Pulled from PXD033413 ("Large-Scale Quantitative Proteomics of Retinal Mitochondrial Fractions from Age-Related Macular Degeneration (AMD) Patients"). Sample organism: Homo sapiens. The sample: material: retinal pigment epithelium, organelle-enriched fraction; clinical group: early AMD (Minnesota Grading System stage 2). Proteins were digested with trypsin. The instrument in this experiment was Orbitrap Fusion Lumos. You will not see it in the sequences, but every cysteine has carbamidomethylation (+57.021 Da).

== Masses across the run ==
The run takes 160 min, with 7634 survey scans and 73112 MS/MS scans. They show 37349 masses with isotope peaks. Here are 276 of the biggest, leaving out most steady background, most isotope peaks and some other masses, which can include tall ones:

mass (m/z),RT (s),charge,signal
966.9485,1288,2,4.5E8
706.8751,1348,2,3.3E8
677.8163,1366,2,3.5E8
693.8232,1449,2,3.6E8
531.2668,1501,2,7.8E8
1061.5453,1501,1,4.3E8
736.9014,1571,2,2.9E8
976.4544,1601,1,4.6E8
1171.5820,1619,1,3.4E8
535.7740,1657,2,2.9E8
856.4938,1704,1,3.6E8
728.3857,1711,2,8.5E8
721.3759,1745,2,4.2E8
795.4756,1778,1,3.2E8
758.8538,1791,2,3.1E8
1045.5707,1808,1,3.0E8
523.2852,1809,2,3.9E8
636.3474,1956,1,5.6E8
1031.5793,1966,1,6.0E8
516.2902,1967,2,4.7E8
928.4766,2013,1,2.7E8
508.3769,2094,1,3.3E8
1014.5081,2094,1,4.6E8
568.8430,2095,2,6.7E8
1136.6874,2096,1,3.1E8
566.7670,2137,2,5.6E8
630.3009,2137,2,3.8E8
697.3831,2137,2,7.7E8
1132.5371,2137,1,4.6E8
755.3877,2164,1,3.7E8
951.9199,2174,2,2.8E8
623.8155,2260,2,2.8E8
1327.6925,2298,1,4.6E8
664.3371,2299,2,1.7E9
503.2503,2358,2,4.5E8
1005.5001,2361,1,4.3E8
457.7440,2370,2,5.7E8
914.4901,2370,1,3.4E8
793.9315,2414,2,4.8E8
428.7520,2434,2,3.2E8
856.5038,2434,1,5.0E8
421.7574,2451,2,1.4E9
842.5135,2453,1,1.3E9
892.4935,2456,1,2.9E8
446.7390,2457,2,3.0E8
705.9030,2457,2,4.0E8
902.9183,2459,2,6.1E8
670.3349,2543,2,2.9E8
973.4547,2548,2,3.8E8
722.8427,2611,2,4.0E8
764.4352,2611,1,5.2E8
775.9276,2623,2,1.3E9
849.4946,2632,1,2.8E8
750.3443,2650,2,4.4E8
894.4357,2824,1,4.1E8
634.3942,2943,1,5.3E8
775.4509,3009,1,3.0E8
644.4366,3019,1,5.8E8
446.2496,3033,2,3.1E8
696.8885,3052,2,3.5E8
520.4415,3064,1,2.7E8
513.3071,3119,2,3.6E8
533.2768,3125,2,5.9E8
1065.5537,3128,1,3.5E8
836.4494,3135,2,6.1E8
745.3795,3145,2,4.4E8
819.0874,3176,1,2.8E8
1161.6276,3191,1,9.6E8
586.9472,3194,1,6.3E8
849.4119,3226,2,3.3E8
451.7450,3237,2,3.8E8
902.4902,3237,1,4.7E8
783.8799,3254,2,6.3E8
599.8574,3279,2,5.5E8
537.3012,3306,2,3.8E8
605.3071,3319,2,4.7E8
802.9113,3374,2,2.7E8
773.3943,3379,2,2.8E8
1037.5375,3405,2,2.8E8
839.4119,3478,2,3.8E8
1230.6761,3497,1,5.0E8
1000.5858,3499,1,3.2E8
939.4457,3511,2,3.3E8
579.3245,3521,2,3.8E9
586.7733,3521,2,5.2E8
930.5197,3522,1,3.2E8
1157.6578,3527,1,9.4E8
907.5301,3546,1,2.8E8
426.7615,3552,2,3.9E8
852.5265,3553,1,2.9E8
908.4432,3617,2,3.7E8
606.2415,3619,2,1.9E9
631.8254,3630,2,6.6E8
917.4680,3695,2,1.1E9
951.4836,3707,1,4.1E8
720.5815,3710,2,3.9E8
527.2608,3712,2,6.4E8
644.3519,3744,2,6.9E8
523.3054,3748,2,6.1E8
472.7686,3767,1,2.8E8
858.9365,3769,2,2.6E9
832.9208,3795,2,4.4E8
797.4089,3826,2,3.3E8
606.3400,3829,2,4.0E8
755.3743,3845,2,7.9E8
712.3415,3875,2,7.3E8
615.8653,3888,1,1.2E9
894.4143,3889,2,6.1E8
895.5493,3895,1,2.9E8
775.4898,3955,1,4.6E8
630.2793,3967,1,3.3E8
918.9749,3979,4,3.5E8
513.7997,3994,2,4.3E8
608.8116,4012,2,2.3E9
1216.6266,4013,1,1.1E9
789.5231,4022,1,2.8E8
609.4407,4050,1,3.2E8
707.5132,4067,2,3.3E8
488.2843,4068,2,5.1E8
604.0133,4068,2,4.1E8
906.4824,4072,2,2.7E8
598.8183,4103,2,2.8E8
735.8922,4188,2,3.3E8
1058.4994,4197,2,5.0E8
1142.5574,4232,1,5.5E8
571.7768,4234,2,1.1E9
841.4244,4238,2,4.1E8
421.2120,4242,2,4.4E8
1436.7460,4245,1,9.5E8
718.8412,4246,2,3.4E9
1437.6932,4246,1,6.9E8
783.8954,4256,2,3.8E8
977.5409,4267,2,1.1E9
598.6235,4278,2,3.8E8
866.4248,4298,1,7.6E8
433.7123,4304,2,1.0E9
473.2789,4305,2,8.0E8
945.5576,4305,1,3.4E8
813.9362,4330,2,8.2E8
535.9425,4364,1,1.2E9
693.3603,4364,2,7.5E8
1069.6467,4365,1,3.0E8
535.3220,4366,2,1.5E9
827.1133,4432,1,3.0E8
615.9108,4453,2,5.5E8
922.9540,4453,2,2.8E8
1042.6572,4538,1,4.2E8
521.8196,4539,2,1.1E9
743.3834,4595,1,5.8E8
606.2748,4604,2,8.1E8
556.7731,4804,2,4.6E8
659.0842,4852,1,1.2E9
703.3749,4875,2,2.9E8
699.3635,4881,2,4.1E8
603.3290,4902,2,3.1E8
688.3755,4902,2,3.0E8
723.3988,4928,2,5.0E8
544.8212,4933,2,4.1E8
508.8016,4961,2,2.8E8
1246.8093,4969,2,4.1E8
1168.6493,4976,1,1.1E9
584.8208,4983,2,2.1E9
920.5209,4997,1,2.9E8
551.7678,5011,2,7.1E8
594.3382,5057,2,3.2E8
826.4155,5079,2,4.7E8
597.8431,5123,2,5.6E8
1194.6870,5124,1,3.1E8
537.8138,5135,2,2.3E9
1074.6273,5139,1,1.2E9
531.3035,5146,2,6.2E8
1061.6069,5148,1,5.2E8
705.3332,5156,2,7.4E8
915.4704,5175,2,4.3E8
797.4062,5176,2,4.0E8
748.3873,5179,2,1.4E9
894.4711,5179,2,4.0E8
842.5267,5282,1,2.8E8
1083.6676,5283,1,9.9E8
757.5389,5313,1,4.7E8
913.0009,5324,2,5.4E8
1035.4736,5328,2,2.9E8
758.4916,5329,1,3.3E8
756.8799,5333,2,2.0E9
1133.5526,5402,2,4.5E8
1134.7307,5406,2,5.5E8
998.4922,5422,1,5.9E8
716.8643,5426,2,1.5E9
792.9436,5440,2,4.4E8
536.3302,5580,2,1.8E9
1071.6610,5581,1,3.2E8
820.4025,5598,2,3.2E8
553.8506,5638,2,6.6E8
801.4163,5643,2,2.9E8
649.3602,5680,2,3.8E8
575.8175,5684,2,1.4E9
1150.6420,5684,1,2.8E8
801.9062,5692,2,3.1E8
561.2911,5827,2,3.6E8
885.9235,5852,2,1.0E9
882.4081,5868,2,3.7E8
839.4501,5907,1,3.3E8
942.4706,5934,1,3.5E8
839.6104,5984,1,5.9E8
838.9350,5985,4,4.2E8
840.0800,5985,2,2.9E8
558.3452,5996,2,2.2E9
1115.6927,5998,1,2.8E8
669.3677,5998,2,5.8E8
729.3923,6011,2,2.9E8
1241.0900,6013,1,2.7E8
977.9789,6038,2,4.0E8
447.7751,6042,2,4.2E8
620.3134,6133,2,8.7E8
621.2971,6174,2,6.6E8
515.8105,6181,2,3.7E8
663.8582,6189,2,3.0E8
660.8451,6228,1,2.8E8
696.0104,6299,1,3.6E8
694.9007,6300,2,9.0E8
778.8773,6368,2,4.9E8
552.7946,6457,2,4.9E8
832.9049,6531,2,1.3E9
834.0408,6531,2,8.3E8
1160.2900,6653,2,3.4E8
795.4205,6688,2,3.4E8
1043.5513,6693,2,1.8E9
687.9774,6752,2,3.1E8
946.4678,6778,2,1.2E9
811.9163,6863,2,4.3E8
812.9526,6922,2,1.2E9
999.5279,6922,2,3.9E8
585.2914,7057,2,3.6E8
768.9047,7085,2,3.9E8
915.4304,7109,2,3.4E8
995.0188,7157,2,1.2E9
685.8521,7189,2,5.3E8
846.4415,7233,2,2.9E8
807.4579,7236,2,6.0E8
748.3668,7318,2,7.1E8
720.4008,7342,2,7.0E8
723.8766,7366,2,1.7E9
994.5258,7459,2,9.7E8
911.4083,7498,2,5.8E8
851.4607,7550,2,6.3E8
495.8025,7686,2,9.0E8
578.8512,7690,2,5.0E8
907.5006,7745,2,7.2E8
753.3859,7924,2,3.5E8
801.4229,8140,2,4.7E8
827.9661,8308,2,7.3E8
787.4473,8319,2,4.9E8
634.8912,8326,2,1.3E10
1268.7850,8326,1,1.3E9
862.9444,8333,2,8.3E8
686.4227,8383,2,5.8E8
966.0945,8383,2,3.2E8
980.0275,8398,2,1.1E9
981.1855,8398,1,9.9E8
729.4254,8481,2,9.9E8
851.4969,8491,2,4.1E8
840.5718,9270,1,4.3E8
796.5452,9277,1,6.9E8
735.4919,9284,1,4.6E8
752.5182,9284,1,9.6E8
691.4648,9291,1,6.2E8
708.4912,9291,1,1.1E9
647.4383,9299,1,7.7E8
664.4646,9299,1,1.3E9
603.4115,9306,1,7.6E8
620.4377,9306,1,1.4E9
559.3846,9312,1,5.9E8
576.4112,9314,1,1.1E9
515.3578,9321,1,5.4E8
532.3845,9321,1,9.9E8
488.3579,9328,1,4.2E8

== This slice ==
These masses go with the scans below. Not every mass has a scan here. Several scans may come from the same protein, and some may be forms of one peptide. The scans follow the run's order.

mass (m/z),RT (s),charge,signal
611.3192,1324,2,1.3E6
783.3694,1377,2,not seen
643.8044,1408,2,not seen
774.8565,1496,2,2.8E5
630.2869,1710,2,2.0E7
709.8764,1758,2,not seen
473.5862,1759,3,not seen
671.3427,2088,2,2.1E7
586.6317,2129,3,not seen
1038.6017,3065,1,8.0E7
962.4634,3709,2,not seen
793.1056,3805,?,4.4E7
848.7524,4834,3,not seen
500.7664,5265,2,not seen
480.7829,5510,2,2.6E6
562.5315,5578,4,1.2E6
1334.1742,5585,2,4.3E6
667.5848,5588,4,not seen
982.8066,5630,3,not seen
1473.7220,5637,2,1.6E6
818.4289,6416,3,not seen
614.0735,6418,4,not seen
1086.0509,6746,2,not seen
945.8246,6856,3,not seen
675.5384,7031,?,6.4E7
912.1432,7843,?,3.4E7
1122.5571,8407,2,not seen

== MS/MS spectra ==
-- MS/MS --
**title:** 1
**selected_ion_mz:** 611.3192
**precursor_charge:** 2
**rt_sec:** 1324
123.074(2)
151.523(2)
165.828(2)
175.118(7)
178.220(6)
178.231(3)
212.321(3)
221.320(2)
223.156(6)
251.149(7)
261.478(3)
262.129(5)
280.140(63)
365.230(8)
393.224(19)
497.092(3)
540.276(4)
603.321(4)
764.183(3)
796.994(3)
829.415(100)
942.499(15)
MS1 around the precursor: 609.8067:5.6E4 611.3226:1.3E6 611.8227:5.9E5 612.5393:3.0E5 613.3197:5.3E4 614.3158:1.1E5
Rank 1: AAHIPENAKDR (secure)
Source protein: Retinol-binding protein 3 (RBP3, P10745)
Peaks accounted for:
* 175.118 = y1
* 223.156 = internal-HI-28
* 251.149 = internal-HI
* 262.129 = b3-18
* 280.140 = b3
* 365.230 = a4
* 393.224 = b4
* 540.276 = internal-PENAK
* 603.321 = y5
* 829.415 = y7
* 942.499 = y8

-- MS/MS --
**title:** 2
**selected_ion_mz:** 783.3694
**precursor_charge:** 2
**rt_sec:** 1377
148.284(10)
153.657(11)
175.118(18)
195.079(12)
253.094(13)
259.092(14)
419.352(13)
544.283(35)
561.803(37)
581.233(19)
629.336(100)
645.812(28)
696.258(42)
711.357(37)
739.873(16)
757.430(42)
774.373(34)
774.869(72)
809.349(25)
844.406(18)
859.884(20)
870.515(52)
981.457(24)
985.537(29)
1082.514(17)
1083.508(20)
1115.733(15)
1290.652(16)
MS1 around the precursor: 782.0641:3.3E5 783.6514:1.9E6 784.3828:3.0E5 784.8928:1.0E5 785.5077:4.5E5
Rank 1: QFHATHYHPSNAR (secure)
Source protein: Presequence protease, mitochondrial (PITRM1, Q5JRX3)
Peaks accounted for:
* 175.118 = y1
* 544.283 = y5
* 645.812 = y11^2
* 774.373 = prec-18^2
* 774.869 = prec-17^2
* 844.406 = y7
* 981.457 = y8
* 1082.514 = y9
* 1083.508 = y9 iso1

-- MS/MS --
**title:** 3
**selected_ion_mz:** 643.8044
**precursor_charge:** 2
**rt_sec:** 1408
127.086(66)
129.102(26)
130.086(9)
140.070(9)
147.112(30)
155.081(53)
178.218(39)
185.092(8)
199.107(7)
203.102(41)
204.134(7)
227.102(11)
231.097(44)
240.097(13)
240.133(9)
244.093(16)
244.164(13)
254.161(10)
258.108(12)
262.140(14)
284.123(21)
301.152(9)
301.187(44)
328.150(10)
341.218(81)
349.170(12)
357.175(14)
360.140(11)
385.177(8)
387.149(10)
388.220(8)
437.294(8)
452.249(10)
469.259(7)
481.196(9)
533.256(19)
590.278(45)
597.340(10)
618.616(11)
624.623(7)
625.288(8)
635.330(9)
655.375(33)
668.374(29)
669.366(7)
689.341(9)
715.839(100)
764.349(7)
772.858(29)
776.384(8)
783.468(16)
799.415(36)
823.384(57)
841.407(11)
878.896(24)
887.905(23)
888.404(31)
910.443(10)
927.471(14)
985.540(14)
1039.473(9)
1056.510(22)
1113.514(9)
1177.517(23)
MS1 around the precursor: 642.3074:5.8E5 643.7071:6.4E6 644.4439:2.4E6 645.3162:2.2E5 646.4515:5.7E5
Rank 1: TEEQMAQQPPK (secure)
Source protein: GRAM domain-containing protein 4 (GRAMD4, Q6IC98)
Peaks accounted for:
* 129.102 = y1-18
* 130.086 = y1-17
* 147.112 = y1
* 203.102 = a2
* 231.097 = b2
* 244.164 = y2
* 341.218 = y3
* 360.140 = b3
* 387.149 = internal-EEQ
* 452.249 = y4-17
* 597.340 = y5
* 668.374 = y6
* 799.415 = y7
* 910.443 = y8-17
* 927.471 = y8
* 1039.473 = y9-17
* 1056.510 = y9

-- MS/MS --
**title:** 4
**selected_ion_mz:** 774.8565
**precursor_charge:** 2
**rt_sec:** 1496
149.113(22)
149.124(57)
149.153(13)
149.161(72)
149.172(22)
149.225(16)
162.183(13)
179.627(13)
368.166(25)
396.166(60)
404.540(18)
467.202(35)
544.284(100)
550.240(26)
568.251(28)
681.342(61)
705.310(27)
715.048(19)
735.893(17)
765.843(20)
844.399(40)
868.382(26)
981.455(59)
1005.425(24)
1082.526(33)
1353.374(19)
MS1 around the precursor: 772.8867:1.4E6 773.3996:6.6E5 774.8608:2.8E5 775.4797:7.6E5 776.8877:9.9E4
Relative to scan 2, this peptide measures about 17.03 Da lighter. The peaks in common include scan 2's y5, y7 and y8.
Rank 1: [-17.0265]-QFHATHYHPSNAR (secure)
Source protein: Presequence protease, mitochondrial (PITRM1, Q5JRX3)
Peaks accounted for:
* 368.166 = a3
* 396.166 = b3
* 467.202 = b4
* 544.284 = y5
* 550.240 = b5-18
* 568.251 = b5
* 681.342 = y6
* 705.310 = b6
* 765.843 = prec-18^2
* 844.399 = y7
* 868.382 = b7
* 981.455 = y8
* 1005.425 = b8

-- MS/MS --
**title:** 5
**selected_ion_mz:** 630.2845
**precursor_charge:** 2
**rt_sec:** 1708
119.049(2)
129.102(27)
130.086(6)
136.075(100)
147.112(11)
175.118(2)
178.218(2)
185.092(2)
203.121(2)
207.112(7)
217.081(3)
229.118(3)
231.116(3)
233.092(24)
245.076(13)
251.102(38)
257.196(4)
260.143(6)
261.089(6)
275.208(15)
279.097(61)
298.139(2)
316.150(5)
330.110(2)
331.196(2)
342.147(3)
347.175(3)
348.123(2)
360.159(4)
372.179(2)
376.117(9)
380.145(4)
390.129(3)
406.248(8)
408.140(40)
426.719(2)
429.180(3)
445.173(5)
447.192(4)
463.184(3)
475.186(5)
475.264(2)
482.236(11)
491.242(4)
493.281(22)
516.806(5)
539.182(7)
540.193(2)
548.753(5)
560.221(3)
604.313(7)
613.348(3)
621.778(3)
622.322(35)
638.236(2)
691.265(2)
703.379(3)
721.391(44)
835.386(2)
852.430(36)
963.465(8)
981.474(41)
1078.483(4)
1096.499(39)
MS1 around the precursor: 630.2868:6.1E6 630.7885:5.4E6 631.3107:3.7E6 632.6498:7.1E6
Rank 1: YDEMVESMKK (secure)
Source protein: 14-3-3 protein epsilon (YWHAE, P62258)
Peaks accounted for:
* 129.102 = y1-18
* 130.086 = y1-17
* 136.075 = imm. Y
* 147.112 = y1
* 203.121 = internal-MV-28
* 217.081 = internal-ES
* 229.118 = internal-VE
* 231.116 = internal-MV
* 245.076 = internal-DE
* 251.102 = a2
* 257.196 = y2-18
* 260.143 = internal-MK
* 261.089 = b2-18
* 275.208 = y2
* 279.097 = b2
* 298.139 = internal-VES-18
* 316.150 = internal-VES
* 330.110 = internal-ESM-18
* 342.147 = internal-EMV-18
* 347.175 = internal-SMK
* 348.123 = internal-ESM
* 360.159 = internal-EMV
* 376.117 = internal-DEM
* 380.145 = a3
* 390.129 = b3-18
* 406.248 = y3
* 408.140 = b3
* 426.719 = y7^2
* 447.192 = internal-MVES
* 475.186 = internal-DEMV
* 475.264 = y4-18
* 482.236 = y8-18^2
* 491.242 = y8^2
* 493.281 = y4
* 539.182 = b4
* 548.753 = y9^2
* 604.313 = y5-18
* 621.778 = prec-17^2
* 622.322 = y5
* 703.379 = y6-18
* 721.391 = y6
* 852.430 = y7
* 963.465 = y8-18
* 981.474 = y8
* 1078.483 = y9-18
* 1096.499 = y9

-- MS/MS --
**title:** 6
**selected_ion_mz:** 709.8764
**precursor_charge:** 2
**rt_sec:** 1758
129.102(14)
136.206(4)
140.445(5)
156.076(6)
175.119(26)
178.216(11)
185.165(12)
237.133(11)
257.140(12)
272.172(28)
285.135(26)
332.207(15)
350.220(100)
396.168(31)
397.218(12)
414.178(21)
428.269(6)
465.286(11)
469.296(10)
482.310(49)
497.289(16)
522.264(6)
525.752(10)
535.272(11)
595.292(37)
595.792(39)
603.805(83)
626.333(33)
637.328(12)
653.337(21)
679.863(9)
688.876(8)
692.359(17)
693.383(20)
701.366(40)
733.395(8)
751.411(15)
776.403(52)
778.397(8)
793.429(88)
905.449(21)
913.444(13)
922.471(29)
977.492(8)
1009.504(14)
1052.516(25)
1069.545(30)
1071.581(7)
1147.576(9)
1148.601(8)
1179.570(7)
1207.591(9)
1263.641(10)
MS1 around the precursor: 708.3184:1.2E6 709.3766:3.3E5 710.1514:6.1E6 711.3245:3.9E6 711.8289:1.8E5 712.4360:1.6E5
Rank 1: LVHFEPHMRPR (secure)
Source protein: Mitochondrial amidoxime-reducing component 1 (MTARC1, Q5VT66)
Peaks accounted for:
* 175.119 = y1
* 185.165 = a2
* 237.133 = internal-VH
* 257.140 = internal-HF-28
* 272.172 = y2
* 285.135 = internal-HF
* 332.207 = b3-18
* 350.220 = b3
* 396.168 = internal-HFE-18
* 397.218 = y6^2
* 414.178 = internal-HFE
* 428.269 = y3
* 469.296 = a4
* 497.289 = b4
* 522.264 = internal-PHMR
* 535.272 = y8^2
* 595.292 = y9-17^2
* 595.792 = y9-17^2 iso1
* 603.805 = y9^2
* 626.333 = b5
* 653.337 = y10^2
* 701.366 = prec-17^2
* 776.403 = y6-17
* 793.429 = y6
* 905.449 = y7-17
* 922.471 = y7
* 1052.516 = y8-17
* 1069.545 = y8
* 1147.576 = b9

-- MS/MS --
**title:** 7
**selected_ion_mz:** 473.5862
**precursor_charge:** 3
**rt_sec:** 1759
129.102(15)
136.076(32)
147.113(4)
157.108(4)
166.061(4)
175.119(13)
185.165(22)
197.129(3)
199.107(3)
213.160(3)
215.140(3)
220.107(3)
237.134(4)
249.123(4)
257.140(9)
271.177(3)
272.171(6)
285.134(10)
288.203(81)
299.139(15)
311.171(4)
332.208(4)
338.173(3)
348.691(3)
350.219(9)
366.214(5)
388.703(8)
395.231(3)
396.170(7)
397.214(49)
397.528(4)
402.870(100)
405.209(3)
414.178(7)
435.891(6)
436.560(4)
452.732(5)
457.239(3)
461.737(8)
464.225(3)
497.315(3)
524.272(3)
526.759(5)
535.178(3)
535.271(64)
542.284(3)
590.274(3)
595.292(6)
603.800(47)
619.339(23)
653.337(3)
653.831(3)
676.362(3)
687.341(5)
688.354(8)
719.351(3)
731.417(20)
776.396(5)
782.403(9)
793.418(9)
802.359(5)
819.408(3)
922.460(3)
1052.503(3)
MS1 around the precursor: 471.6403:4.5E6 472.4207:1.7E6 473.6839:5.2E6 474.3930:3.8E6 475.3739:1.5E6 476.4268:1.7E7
The same neutral mass as scan 6, in a different charge state and at about the same time. The peaks in common include that scan's y1, y2, y6, y6^2, y7, y8^2, y9^2 and y10^2.
Rank 1: LVHFEPHMRPR (secure)
Source protein: Mitochondrial amidoxime-reducing component 1 (MTARC1, Q5VT66)
Peaks accounted for:
* 157.108 = y1-18
* 175.119 = y1
* 185.165 = a2
* 213.160 = b2
* 272.171 = y2
* 332.208 = b3-18
* 348.691 = y5^2
* 350.219 = b3
* 388.703 = y6-17^2
* 397.214 = y6^2
* 402.870 = y9^3
* 414.178 = internal-HFE
* 435.891 = y10^3
* 452.732 = y7-18^2
* 461.737 = y7^2
* 526.759 = y8-17^2
* 535.271 = y8^2
* 542.284 = y4-17
* 595.292 = y9-17^2
* 603.800 = y9^2
* 653.337 = y10^2
* 776.396 = y6-17
* 793.418 = y6
* 922.460 = y7
* 1052.503 = y8-17

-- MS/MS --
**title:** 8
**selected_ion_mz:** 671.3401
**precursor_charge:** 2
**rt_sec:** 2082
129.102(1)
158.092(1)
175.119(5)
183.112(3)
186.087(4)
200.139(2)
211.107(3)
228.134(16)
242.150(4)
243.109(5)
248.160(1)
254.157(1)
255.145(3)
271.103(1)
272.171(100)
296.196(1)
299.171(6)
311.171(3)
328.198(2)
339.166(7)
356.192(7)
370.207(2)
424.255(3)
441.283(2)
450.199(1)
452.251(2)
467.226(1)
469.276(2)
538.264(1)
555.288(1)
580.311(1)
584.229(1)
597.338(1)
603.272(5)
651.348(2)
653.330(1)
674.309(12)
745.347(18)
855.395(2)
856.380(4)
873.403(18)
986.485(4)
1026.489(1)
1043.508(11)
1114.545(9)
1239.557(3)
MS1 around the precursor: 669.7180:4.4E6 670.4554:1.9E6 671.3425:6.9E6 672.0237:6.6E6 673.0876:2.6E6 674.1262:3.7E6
Rank 1: LNAGLQAASEDPR (secure)
Source protein: Retinol-binding protein 3 (RBP3, P10745)
Peaks accounted for:
* 158.092 = y1-17
* 175.119 = y1
* 186.087 = internal-NA
* 200.139 = a2
* 211.107 = b2-17
* 228.134 = b2
* 242.150 = internal-LQ
* 243.109 = internal-NAG
* 255.145 = y2-17
* 272.171 = y2
* 299.171 = b3
* 328.198 = a4
* 339.166 = b4-17
* 356.192 = b4
* 370.207 = internal-AGLQ
* 441.283 = a5
* 452.251 = b5-17
* 469.276 = b5
* 580.311 = b6-17
* 597.338 = b6
* 603.272 = y5
* 651.348 = b7-17
* 674.309 = y6
* 745.347 = y7
* 855.395 = y8-18
* 856.380 = y8-17
* 873.403 = y8
* 986.485 = y9
* 1026.489 = y10-17
* 1043.508 = y10
* 1114.545 = y11

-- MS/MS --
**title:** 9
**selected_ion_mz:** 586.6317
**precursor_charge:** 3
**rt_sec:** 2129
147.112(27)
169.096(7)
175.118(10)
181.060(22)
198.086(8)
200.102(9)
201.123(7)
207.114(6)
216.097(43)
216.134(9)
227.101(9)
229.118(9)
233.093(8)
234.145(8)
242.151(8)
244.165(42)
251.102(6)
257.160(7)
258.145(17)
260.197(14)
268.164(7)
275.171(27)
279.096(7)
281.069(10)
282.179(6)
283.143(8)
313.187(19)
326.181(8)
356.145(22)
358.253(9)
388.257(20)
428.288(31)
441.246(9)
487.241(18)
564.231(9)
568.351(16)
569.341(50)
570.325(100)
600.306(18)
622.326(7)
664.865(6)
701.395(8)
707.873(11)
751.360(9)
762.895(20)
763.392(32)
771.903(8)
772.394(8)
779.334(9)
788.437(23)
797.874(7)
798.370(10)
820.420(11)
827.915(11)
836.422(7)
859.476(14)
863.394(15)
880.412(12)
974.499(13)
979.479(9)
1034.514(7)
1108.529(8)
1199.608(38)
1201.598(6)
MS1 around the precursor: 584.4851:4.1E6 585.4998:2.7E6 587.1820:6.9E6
Rank 1: SQQSKPQDASCLPALK (secure)
Source protein: Presequence protease, mitochondrial (PITRM1, Q5JRX3)
Peaks accounted for:
* 147.112 = y1
* 198.086 = b2-18
* 216.097 = b2
* 260.197 = y2
* 282.179 = internal-LPA
* 313.187 = internal-SKP
* 428.288 = y4
* 441.246 = internal-QSKP
* 600.306 = y11^2
* 701.395 = y6
* 707.873 = y13^2
* 762.895 = y14-18^2
* 763.392 = y14-17^2
* 771.903 = y14^2
* 788.437 = y7
* 797.874 = b15-17^2
* 798.370 = b15-17^2 iso1
* 859.476 = y8
* 974.499 = y9
* 1199.608 = y11

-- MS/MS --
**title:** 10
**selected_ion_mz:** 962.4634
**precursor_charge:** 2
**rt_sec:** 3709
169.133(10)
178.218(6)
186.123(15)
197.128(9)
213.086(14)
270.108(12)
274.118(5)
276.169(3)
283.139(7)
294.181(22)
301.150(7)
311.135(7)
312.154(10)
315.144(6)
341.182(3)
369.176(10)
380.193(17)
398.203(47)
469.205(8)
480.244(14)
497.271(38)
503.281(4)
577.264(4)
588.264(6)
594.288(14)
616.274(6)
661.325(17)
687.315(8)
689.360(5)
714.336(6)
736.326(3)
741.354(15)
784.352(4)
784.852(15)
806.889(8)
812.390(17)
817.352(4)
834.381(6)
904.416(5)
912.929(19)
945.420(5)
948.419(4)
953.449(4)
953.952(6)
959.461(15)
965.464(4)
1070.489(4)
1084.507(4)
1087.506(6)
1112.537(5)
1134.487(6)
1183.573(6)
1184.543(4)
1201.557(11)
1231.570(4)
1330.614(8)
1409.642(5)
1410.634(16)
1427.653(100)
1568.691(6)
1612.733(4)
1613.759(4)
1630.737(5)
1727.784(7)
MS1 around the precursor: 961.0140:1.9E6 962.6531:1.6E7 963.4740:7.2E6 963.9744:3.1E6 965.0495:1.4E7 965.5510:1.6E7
Rank 1: VPDGKPENQFAFNGEFK (secure)
Source protein: Inorganic pyrophosphatase 2, mitochondrial (PPA2, Q9H2U2)
Peaks accounted for:
* 169.133 = a2
* 186.123 = internal-GK
* 197.128 = b2
* 213.086 = internal-PD
* 270.108 = internal-PDG
* 276.169 = y2-18
* 294.181 = y2
* 301.150 = internal-DGK
* 312.154 = b3
* 341.182 = a4
* 369.176 = b4
* 398.203 = internal-PDGK
* 469.205 = internal-PENQ
* 480.244 = y4
* 497.271 = b5
* 577.264 = y5-17
* 594.288 = y5
* 616.274 = internal-PENQF
* 714.336 = y12^2
* 741.354 = y6
* 806.889 = y14^2
* 812.390 = y7
* 904.416 = y16-17^2
* 912.929 = y16^2
* 953.449 = prec-18^2
* 953.952 = prec-17^2
* 959.461 = y8
* 965.464 = b9
* 1070.489 = y9-17
* 1087.506 = y9
* 1112.537 = b10
* 1183.573 = b11
* 1184.543 = y10-17
* 1201.557 = y10
* 1330.614 = y11
* 1409.642 = y12-18
* 1410.634 = y12-17
* 1427.653 = y12
* 1612.733 = b15-18
* 1630.737 = b15
* 1727.784 = y15

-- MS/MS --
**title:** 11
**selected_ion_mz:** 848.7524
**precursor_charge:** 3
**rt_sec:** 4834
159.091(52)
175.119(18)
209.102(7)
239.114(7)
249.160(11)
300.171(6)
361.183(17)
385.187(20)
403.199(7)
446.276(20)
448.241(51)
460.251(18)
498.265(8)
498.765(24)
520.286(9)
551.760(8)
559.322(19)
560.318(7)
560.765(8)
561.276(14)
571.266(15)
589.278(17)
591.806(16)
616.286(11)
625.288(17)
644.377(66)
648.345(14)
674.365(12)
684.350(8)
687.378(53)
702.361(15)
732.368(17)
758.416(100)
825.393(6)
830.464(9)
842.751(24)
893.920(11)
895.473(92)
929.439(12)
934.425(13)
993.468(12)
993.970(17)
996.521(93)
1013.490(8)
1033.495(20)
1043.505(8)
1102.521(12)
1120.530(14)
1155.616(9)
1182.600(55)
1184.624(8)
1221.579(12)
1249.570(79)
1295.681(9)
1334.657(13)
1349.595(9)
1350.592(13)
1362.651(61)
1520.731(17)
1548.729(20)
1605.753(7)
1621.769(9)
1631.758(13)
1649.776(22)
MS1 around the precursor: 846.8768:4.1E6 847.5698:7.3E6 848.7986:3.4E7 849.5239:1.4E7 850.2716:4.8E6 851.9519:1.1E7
Rank 1: IYSRPDDSVSELWTHAQVVGER (secure)
Source protein: Retinol-binding protein 3 (RBP3, P10745)
Peaks accounted for:
* 159.091 = imm. W
* 175.119 = y1
* 209.102 = internal-HA
* 239.114 = internal-TH
* 249.160 = a2
* 300.171 = b5-18^2
* 361.183 = y3
* 448.241 = y8^2
* 460.251 = y4
* 498.765 = y9^2
* 520.286 = b4
* 551.760 = b10-18^2
* 559.322 = y5
* 560.765 = b10^2
* 591.806 = y10^2
* 616.286 = b11-18^2
* 625.288 = b11^2
* 648.345 = y11^2
* 687.378 = y6
* 732.368 = b6
* 758.416 = y7
* 825.393 = b14^2
* 842.751 = prec-18^3
* 893.920 = b15^2
* 895.473 = y8
* 929.439 = b16^2
* 934.425 = b8
* 993.468 = b17^2
* 993.970 = b17^2 iso1
* 996.521 = y9
* 1033.495 = b9
* 1102.521 = b10-18
* 1120.530 = b10
* 1182.600 = y10
* 1221.579 = a11
* 1249.570 = b11
* 1295.681 = y11
* 1334.657 = a12
* 1362.651 = b12
* 1520.731 = a13
* 1548.729 = b13
* 1631.758 = b14-18
* 1649.776 = b14

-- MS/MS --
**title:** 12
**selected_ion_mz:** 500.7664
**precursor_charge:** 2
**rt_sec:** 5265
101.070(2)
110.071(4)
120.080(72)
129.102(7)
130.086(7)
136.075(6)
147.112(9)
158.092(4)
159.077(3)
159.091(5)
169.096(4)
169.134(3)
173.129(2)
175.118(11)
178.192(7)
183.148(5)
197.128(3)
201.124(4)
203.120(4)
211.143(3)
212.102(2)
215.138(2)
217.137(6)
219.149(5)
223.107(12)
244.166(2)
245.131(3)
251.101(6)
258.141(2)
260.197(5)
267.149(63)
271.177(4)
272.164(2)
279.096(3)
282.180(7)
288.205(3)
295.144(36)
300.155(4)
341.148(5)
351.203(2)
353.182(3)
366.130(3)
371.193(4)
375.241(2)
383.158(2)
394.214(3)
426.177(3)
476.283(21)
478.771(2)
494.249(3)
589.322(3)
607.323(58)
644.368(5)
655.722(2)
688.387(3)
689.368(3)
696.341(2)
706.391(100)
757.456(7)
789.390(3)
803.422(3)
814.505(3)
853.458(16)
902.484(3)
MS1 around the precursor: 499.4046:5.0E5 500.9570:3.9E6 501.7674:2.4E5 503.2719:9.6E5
Rank 1: FFVMTSLR (secure)
Source protein: Tricarboxylate transport protein, mitochondrial (SLC25A1, P53007)
Peaks accounted for:
* 120.080 = imm. F
* 158.092 = y1-17
* 173.129 = internal-SL-28
* 175.118 = y1
* 201.124 = internal-SL
* 267.149 = a2
* 271.177 = y2-17
* 288.205 = y2
* 295.144 = b2
* 394.214 = b3
* 476.283 = y4
* 607.323 = y5
* 688.387 = y6-18
* 689.368 = y6-17
* 706.391 = y6
* 853.458 = y7

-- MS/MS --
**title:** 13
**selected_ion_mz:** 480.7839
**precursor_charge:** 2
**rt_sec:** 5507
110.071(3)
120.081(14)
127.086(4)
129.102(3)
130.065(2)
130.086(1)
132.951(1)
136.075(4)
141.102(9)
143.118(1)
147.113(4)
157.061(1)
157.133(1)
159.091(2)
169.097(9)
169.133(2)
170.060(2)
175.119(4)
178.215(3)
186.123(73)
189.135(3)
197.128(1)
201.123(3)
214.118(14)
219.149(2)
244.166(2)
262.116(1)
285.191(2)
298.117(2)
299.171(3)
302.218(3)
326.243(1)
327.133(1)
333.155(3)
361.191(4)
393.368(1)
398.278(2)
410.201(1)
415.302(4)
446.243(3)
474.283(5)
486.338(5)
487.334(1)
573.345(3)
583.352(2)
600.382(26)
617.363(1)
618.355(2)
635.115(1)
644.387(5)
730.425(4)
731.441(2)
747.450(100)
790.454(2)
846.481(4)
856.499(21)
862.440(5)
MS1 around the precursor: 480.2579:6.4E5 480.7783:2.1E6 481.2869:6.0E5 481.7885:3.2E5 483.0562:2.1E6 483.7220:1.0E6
Rank 1: NVFPRSLK (favoured)
Source protein: HEAT repeat-containing protein 5B (HEATR5B, Q9P2D3), if the peptide is right
Peaks accounted for:
* 120.081 = imm. F
* 129.102 = y1-18
* 130.086 = y1-17
* 147.113 = y1
* 186.123 = a2
* 201.123 = internal-SL
* 214.118 = b2
* 361.191 = b3
* 583.352 = y5-17
* 600.382 = y5
* 730.425 = y6-17
* 747.450 = y6

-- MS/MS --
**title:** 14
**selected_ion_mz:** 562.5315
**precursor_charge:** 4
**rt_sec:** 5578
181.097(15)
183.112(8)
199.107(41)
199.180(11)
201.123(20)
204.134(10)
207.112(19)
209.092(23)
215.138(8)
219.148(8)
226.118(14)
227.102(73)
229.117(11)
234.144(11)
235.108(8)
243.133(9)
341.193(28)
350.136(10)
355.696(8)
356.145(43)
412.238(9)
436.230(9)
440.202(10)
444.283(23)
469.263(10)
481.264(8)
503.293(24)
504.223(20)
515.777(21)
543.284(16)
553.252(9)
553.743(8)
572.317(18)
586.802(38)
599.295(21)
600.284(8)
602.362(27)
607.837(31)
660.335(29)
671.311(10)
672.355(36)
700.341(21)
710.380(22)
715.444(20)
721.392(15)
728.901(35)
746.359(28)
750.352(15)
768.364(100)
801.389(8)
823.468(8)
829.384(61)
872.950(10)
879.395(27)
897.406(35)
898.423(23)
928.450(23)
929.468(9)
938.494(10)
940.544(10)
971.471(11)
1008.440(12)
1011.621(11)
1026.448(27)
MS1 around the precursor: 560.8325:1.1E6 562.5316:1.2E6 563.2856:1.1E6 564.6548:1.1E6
Rank 1: [-18.0106]-EPSAHPVEVFSFDLHEPLSK (uncertain)
Source protein: Endosomal/lysosomal proton channel TMEM175 (TMEM175, Q9BSA9), if the peptide is right
Peaks accounted for:
* 181.097 = a2
* 209.092 = b2
* 234.144 = y2
* 350.136 = internal-SFD
* 355.696 = y6^2
* 412.238 = y7^2
* 444.283 = y4
* 504.223 = b5
* 543.284 = y9^2
* 586.802 = y10^2
* 660.335 = y11^2
* 700.341 = b7
* 710.380 = y6
* 801.389 = a8
* 823.468 = y7
* 829.384 = b8
* 928.450 = b9
* 938.494 = y8

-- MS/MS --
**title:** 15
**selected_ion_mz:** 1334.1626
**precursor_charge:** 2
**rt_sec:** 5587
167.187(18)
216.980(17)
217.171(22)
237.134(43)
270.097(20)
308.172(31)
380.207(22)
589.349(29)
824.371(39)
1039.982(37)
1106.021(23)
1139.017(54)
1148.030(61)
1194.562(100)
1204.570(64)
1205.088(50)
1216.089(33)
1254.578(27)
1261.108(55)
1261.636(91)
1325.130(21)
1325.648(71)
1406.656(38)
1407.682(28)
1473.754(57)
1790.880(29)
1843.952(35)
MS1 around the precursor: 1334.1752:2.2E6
Rank 1: VHAIQCDVRDPDMVQNTVSELIK (probable)
Source protein: 2,4-dienoyl-CoA reductase [(3E)-enoyl-CoA-producing], mitochondrial (DECR1, Q16698)
Peaks accounted for:
* 237.134 = b2
* 308.172 = b3
* 589.349 = y5
* 824.371 = b7
* 1039.982 = b18^2
* 1139.017 = b20-18^2
* 1148.030 = b20^2
* 1194.562 = b10
* 1204.570 = b21^2
* 1216.089 = y21^2
* 1261.108 = b22^2
* 1325.648 = prec-17^2
* 1406.656 = b12
* 1473.754 = y13
* 1843.952 = y16

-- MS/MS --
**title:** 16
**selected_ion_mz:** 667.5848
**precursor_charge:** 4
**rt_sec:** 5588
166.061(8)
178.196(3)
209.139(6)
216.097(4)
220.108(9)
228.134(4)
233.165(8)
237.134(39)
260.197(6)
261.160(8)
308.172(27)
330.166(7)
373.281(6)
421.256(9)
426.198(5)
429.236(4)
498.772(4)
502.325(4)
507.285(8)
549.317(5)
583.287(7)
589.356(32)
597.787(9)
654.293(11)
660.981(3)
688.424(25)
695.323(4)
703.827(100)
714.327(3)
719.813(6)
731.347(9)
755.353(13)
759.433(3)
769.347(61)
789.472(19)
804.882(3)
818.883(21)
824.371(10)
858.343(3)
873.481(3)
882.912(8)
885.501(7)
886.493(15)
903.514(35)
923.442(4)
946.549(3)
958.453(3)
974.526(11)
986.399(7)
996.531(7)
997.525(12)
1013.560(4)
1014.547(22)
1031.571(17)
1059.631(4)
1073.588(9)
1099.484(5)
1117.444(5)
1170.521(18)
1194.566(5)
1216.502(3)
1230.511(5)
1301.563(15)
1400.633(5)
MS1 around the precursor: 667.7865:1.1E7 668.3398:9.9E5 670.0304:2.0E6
The same neutral mass as scan 15, in a different charge state and at about the same time. Recurring here: that scan's b2, b3, b7, b10 and y5.
Rank 1: VHAIQCDVRDPDMVQNTVSELIK (secure)
Source protein: 2,4-dienoyl-CoA reductase [(3E)-enoyl-CoA-producing], mitochondrial (DECR1, Q16698)
Peaks accounted for:
* 209.139 = a2
* 216.097 = internal-NT
* 228.134 = internal-VQ
* 237.134 = b2
* 260.197 = y2
* 308.172 = b3
* 330.166 = internal-SEL
* 373.281 = y3
* 421.256 = b4
* 429.236 = internal-VSEL
* 502.325 = y4
* 507.285 = y9-18^2
* 549.317 = b5
* 589.356 = y5
* 597.787 = b10^2
* 688.424 = y6
* 703.827 = b12^2
* 769.347 = b13^2
* 789.472 = y7
* 818.883 = b14^2
* 824.371 = b7
* 882.912 = b15^2
* 885.501 = y8-18
* 886.493 = y8-17
* 903.514 = y8
* 923.442 = b8
* 1013.560 = y9-18
* 1014.547 = y9-17
* 1031.571 = y9
* 1194.566 = b10

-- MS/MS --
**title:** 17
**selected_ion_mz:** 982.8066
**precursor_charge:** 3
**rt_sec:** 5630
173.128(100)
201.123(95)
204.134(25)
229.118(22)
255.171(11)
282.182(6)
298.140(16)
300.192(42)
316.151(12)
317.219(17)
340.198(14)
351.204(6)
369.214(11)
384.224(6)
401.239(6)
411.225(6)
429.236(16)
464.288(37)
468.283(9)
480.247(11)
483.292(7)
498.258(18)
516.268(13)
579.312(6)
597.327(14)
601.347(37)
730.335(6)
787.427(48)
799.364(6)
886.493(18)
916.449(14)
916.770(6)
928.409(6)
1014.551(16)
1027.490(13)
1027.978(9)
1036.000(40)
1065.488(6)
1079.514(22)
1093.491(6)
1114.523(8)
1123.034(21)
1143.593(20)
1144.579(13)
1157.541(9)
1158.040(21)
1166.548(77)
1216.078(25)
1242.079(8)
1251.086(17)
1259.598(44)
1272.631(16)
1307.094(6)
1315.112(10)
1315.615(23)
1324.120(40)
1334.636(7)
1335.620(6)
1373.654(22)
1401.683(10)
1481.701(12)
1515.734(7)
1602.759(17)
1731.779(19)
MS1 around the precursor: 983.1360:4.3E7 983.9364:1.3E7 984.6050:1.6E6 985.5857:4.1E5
Rank 1: SLVESVSSSPNKESNEEEQVWHFLGK (secure)
Source protein: Inorganic pyrophosphatase 2, mitochondrial (PPA2, Q9H2U2)
Peaks accounted for:
* 173.128 = a2
* 201.123 = b2
* 204.134 = y2
* 229.118 = internal-VE
* 282.182 = b3-18
* 298.140 = internal-VES-18
* 300.192 = b3
* 316.151 = internal-VES
* 317.219 = y3
* 340.198 = internal-PNK
* 401.239 = a4
* 411.225 = b4-18
* 429.236 = b4
* 464.288 = y4
* 498.258 = b5-18
* 516.268 = b5
* 597.327 = b6-18
* 601.347 = y5
* 787.427 = y6
* 886.493 = y7
* 1014.551 = y8
* 1027.490 = y17-17^2
* 1036.000 = y17^2
* 1079.514 = y18^2
* 1114.523 = y19-17^2
* 1123.034 = y19^2
* 1143.593 = y9
* 1157.541 = y20-18^2
* 1158.040 = y20-17^2
* 1166.548 = y20^2
* 1216.078 = y21^2
* 1242.079 = b22^2
* 1251.086 = y22-17^2
* 1259.598 = y22^2
* 1272.631 = y10
* 1307.094 = b23-17^2
* 1315.112 = y23-18^2
* 1315.615 = b23^2
* 1324.120 = y23^2
* 1373.654 = y24^2
* 1401.683 = y11
* 1515.734 = y12
* 1602.759 = y13

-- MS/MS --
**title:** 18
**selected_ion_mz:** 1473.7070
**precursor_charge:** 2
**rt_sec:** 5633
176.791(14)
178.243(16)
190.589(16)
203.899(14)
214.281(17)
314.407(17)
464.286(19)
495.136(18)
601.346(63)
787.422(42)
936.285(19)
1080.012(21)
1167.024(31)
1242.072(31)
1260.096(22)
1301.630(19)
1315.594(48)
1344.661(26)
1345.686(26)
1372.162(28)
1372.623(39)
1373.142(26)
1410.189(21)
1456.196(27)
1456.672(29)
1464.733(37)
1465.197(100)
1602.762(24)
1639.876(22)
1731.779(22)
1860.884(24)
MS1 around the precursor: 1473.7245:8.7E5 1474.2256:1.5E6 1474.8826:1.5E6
Same neutral mass as scan 17, in a different charge state and at about the same time. Recurring here: scan 17's b22^2, b23^2, y4, y5, y6 and y13.
Rank 1: SLVESVSSSPNKESNEEEQVWHFLGK (probable)
Source protein: Inorganic pyrophosphatase 2, mitochondrial (PPA2, Q9H2U2)
Peaks accounted for:
* 464.286 = y4
* 601.346 = y5
* 787.422 = y6
* 1242.072 = b22^2
* 1315.594 = b23^2
* 1344.661 = b13
* 1372.162 = b24^2
* 1464.733 = prec-18^2
* 1465.197 = prec-17^2
* 1602.762 = y13
* 1731.779 = y14

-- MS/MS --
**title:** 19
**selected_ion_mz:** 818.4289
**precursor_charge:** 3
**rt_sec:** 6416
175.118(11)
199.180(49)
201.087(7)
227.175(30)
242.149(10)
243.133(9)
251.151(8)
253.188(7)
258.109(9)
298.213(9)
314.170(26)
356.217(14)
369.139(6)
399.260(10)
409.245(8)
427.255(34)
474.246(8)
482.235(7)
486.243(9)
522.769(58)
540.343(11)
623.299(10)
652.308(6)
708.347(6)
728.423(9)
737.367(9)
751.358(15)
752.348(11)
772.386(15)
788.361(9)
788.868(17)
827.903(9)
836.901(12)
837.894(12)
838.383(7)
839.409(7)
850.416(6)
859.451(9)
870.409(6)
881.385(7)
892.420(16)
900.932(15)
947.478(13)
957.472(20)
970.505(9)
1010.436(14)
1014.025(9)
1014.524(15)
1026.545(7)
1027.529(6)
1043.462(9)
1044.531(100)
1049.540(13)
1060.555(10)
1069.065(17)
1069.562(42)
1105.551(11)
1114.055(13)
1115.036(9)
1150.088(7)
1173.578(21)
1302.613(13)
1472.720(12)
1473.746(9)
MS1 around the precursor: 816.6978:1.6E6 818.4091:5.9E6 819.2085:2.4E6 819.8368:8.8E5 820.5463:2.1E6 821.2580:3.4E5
Rank 1: LLEALLQEAGLEEPPVQHSSHR (secure)
Source protein: Phospholipid-transporting ATPase ABCA7 (ABCA7, Q8IZY2)
Peaks accounted for:
* 175.118 = y1
* 199.180 = a2
* 201.087 = internal-EA
* 227.175 = b2
* 242.149 = internal-LQ
* 243.133 = internal-LE
* 258.109 = internal-QE
* 298.213 = internal-ALL
* 314.170 = internal-LEA
* 356.217 = b3
* 399.260 = a4
* 409.245 = b4-18
* 427.255 = b4
* 474.246 = y8^2
* 486.243 = y4
* 522.769 = y9^2
* 540.343 = b5
* 623.299 = y5
* 708.347 = y12^2
* 751.358 = y6
* 772.386 = y14^2
* 827.903 = y15-18^2
* 836.901 = y15^2
* 850.416 = y7
* 892.420 = y16-17^2
* 900.932 = y16^2
* 947.478 = y8
* 957.472 = y17^2
* 1014.025 = y18^2
* 1014.524 = y18^2 iso1
* 1044.531 = y9
* 1049.540 = y19^2
* 1105.551 = y20-17^2
* 1114.055 = y20^2
* 1173.578 = y10
* 1302.613 = y11
* 1472.720 = y13

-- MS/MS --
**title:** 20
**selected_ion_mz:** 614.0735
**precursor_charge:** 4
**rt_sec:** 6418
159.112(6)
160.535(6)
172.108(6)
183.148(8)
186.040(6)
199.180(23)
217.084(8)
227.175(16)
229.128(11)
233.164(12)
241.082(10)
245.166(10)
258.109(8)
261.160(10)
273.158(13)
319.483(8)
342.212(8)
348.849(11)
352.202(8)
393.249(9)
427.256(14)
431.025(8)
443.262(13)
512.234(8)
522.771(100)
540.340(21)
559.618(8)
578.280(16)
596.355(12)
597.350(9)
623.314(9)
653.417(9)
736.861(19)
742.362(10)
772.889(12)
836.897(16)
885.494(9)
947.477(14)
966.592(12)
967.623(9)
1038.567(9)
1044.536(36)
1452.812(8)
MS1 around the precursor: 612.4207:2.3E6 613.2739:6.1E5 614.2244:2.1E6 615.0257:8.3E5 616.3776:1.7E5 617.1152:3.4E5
Same neutral mass as scan 19, at another charge and at about the same time. Recurring here: that scan's b2, b4, b5, y8, y9, y9^2 and y15^2.
Rank 1: LLEALLQEAGLEEPPVQHSSHR (probable)
Source protein: Phospholipid-transporting ATPase ABCA7 (ABCA7, Q8IZY2)
Peaks accounted for:
* 199.180 = a2
* 227.175 = b2
* 258.109 = internal-QE
* 348.849 = y9^3
* 427.256 = b4
* 522.771 = y9^2
* 540.340 = b5
* 578.280 = y10-18^2
* 653.417 = b6
* 736.861 = y13^2
* 836.897 = y15^2
* 947.477 = y8
* 1038.567 = b10
* 1044.536 = y9

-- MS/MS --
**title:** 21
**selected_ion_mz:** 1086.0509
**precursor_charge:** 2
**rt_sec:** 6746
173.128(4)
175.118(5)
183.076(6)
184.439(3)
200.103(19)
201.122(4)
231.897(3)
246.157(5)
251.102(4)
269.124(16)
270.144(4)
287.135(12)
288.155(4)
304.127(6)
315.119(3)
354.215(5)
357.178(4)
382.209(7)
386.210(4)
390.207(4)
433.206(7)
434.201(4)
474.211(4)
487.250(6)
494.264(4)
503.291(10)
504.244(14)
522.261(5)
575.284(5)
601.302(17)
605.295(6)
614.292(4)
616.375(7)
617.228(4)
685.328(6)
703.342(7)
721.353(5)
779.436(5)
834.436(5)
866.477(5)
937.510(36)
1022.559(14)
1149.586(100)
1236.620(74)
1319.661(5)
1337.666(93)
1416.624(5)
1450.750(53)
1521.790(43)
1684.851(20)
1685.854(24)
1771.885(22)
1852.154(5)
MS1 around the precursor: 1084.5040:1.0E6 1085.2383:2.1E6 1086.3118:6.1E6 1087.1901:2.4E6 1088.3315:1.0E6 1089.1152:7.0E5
Rank 1: AQSLSYALTSPDASYLGSIAR (secure)
Source protein: Choline/ethanolamine transporter FLVCR2 (FLVCR2, Q9UPI3)
Peaks accounted for:
* 173.128 = internal-SL-28
* 175.118 = y1
* 183.076 = b2-17
* 200.103 = b2
* 201.122 = internal-SL
* 246.157 = y2
* 251.102 = internal-SY
* 269.124 = b3-18
* 270.144 = internal-SLS-18
* 287.135 = b3
* 288.155 = internal-SLS
* 382.209 = b4-18
* 487.250 = b5
* 503.291 = y5
* 616.375 = y6
* 703.342 = b7-18
* 721.353 = b7
* 779.436 = y7
* 834.436 = b8
* 866.477 = y8
* 937.510 = y9
* 1149.586 = y11
* 1236.620 = y12
* 1319.661 = y13-18
* 1337.666 = y13
* 1450.750 = y14
* 1521.790 = y15
* 1684.851 = y16
* 1685.854 = y16 iso1
* 1771.885 = y17

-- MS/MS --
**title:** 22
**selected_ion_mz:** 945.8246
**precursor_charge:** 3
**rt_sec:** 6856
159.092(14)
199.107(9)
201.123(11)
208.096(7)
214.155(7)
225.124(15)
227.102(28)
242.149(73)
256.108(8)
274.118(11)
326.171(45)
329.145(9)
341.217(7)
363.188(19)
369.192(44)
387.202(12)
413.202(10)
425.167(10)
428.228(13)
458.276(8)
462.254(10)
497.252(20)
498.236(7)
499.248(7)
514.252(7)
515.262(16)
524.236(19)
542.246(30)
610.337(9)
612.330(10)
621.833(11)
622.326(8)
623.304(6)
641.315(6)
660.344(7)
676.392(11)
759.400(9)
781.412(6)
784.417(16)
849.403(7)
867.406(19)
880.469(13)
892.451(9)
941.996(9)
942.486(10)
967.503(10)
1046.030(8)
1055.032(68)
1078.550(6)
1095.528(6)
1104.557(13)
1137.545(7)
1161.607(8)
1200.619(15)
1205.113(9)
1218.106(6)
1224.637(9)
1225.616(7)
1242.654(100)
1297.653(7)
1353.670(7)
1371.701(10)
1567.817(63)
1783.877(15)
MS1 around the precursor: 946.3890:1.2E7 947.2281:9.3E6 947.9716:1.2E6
Rank 1: IQWSIVPEVSEPVEPPKEDLTVSEK (secure)
Source protein: GRAM domain-containing protein 4 (GRAMD4, Q6IC98)
Peaks accounted for:
* 159.092 = imm. W
* 199.107 = internal-PE-28
* 201.123 = internal-SI
* 214.155 = a2
* 225.124 = b2-17
* 227.102 = internal-PE
* 242.149 = b2
* 256.108 = internal-WS-18
* 274.118 = internal-WS
* 326.171 = internal-VPE
* 363.188 = y3
* 387.202 = y7-18^2
* 413.202 = internal-PEVS
* 428.228 = b3
* 462.254 = y4
* 497.252 = b4-18
* 498.236 = b4-17
* 515.262 = b4
* 542.246 = internal-PEVSE
* 610.337 = b5-18
* 621.833 = y11^2
* 676.392 = y6
* 784.417 = y14^2
* 892.451 = y16^2
* 941.996 = y17^2
* 1046.030 = y19-18^2
* 1055.032 = y19^2
* 1104.557 = y20^2
* 1224.637 = y11-18
* 1225.616 = y11-17
* 1242.654 = y11
* 1297.653 = y23^2
* 1353.670 = y12-18
* 1371.701 = y12
* 1567.817 = y14
* 1783.877 = y16

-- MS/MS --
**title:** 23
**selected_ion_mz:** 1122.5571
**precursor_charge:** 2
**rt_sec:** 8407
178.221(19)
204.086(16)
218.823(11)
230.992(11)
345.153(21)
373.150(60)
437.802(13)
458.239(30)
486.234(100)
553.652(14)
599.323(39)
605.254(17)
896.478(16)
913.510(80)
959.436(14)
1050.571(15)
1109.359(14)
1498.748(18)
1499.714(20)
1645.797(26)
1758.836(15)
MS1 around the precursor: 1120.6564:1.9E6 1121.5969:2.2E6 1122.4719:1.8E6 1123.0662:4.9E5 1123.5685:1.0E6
Rank 1: [-17.0265]-QNFLLFDMTTHPLTNNNIK (probable)
Source protein: Golgi phosphoprotein 3 (GOLPH3, Q9H4A6)
Peaks accounted for:
* 345.153 = a3
* 373.150 = b3
* 458.239 = a4
* 486.234 = b4
* 599.323 = b5
* 896.478 = y8-17
* 913.510 = y8
* 1050.571 = y9
* 1645.797 = y14

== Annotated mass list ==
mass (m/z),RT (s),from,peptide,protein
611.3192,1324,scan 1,AAHIPENAKDR,RBP3
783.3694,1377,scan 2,QFHATHYHPSNAR,PITRM1
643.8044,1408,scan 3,TEEQMAQQPPK,GRAMD4
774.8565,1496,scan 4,[-17.0265]-QFHATHYHPSNAR,PITRM1
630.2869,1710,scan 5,YDEMVESMKK,YWHAE
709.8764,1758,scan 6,LVHFEPHMRPR,MTARC1
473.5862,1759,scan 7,LVHFEPHMRPR,MTARC1
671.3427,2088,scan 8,LNAGLQAASEDPR,RBP3
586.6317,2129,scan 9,SQQSKPQDASCLPALK,PITRM1
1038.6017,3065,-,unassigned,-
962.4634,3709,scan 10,VPDGKPENQFAFNGEFK,PPA2
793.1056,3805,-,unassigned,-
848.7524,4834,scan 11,IYSRPDDSVSELWTHAQVVGER,RBP3
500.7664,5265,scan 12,FFVMTSLR,SLC25A1
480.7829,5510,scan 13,NVFPRSLK (uncertain),"HEATR5B, if the peptide is right"
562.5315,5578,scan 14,[-18.0106]-EPSAHPVEVFSFDLHEPLSK (uncertain),"TMEM175, if the peptide is right"
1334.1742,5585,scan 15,VHAIQCDVRDPDMVQNTVSELIK,DECR1
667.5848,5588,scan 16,VHAIQCDVRDPDMVQNTVSELIK,DECR1
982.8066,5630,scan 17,SLVESVSSSPNKESNEEEQVWHFLGK,PPA2
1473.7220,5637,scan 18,SLVESVSSSPNKESNEEEQVWHFLGK,PPA2
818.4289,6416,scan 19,LLEALLQEAGLEEPPVQHSSHR,ABCA7
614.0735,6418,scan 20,LLEALLQEAGLEEPPVQHSSHR,ABCA7
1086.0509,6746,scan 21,AQSLSYALTSPDASYLGSIAR,FLVCR2
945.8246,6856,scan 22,IQWSIVPEVSEPVEPPKEDLTVSEK,GRAMD4
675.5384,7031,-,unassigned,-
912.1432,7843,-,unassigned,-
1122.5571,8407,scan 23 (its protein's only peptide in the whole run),[-17.0265]-QNFLLFDMTTHPLTNNNIK,GOLPH3 (rests on one peptide)

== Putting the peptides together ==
- Scans 1, 8 and 11: 3 peptides of Retinol-binding protein 3 (RBP3, P10745). These scans cover residues 372-384, 1000-1010 and 1111-1132 of its 1247 residues.
- Scans 2, 4 and 9: 2 peptides of Presequence protease, mitochondrial (PITRM1, Q5JRX3). These scans cover residues 252-264 and 546-561 of its 1037 residues.
- Scans 3 and 22: 2 peptides of GRAM domain-containing protein 4 (GRAMD4, Q6IC98). These scans cover residues 136-146 and 274-298 of its 578 residues.
- Scans 10, 17 and 18: 2 peptides of Inorganic pyrophosphatase 2, mitochondrial (PPA2, Q9H2U2). These scans cover residues 243-259 and 309-334 of its 334 residues.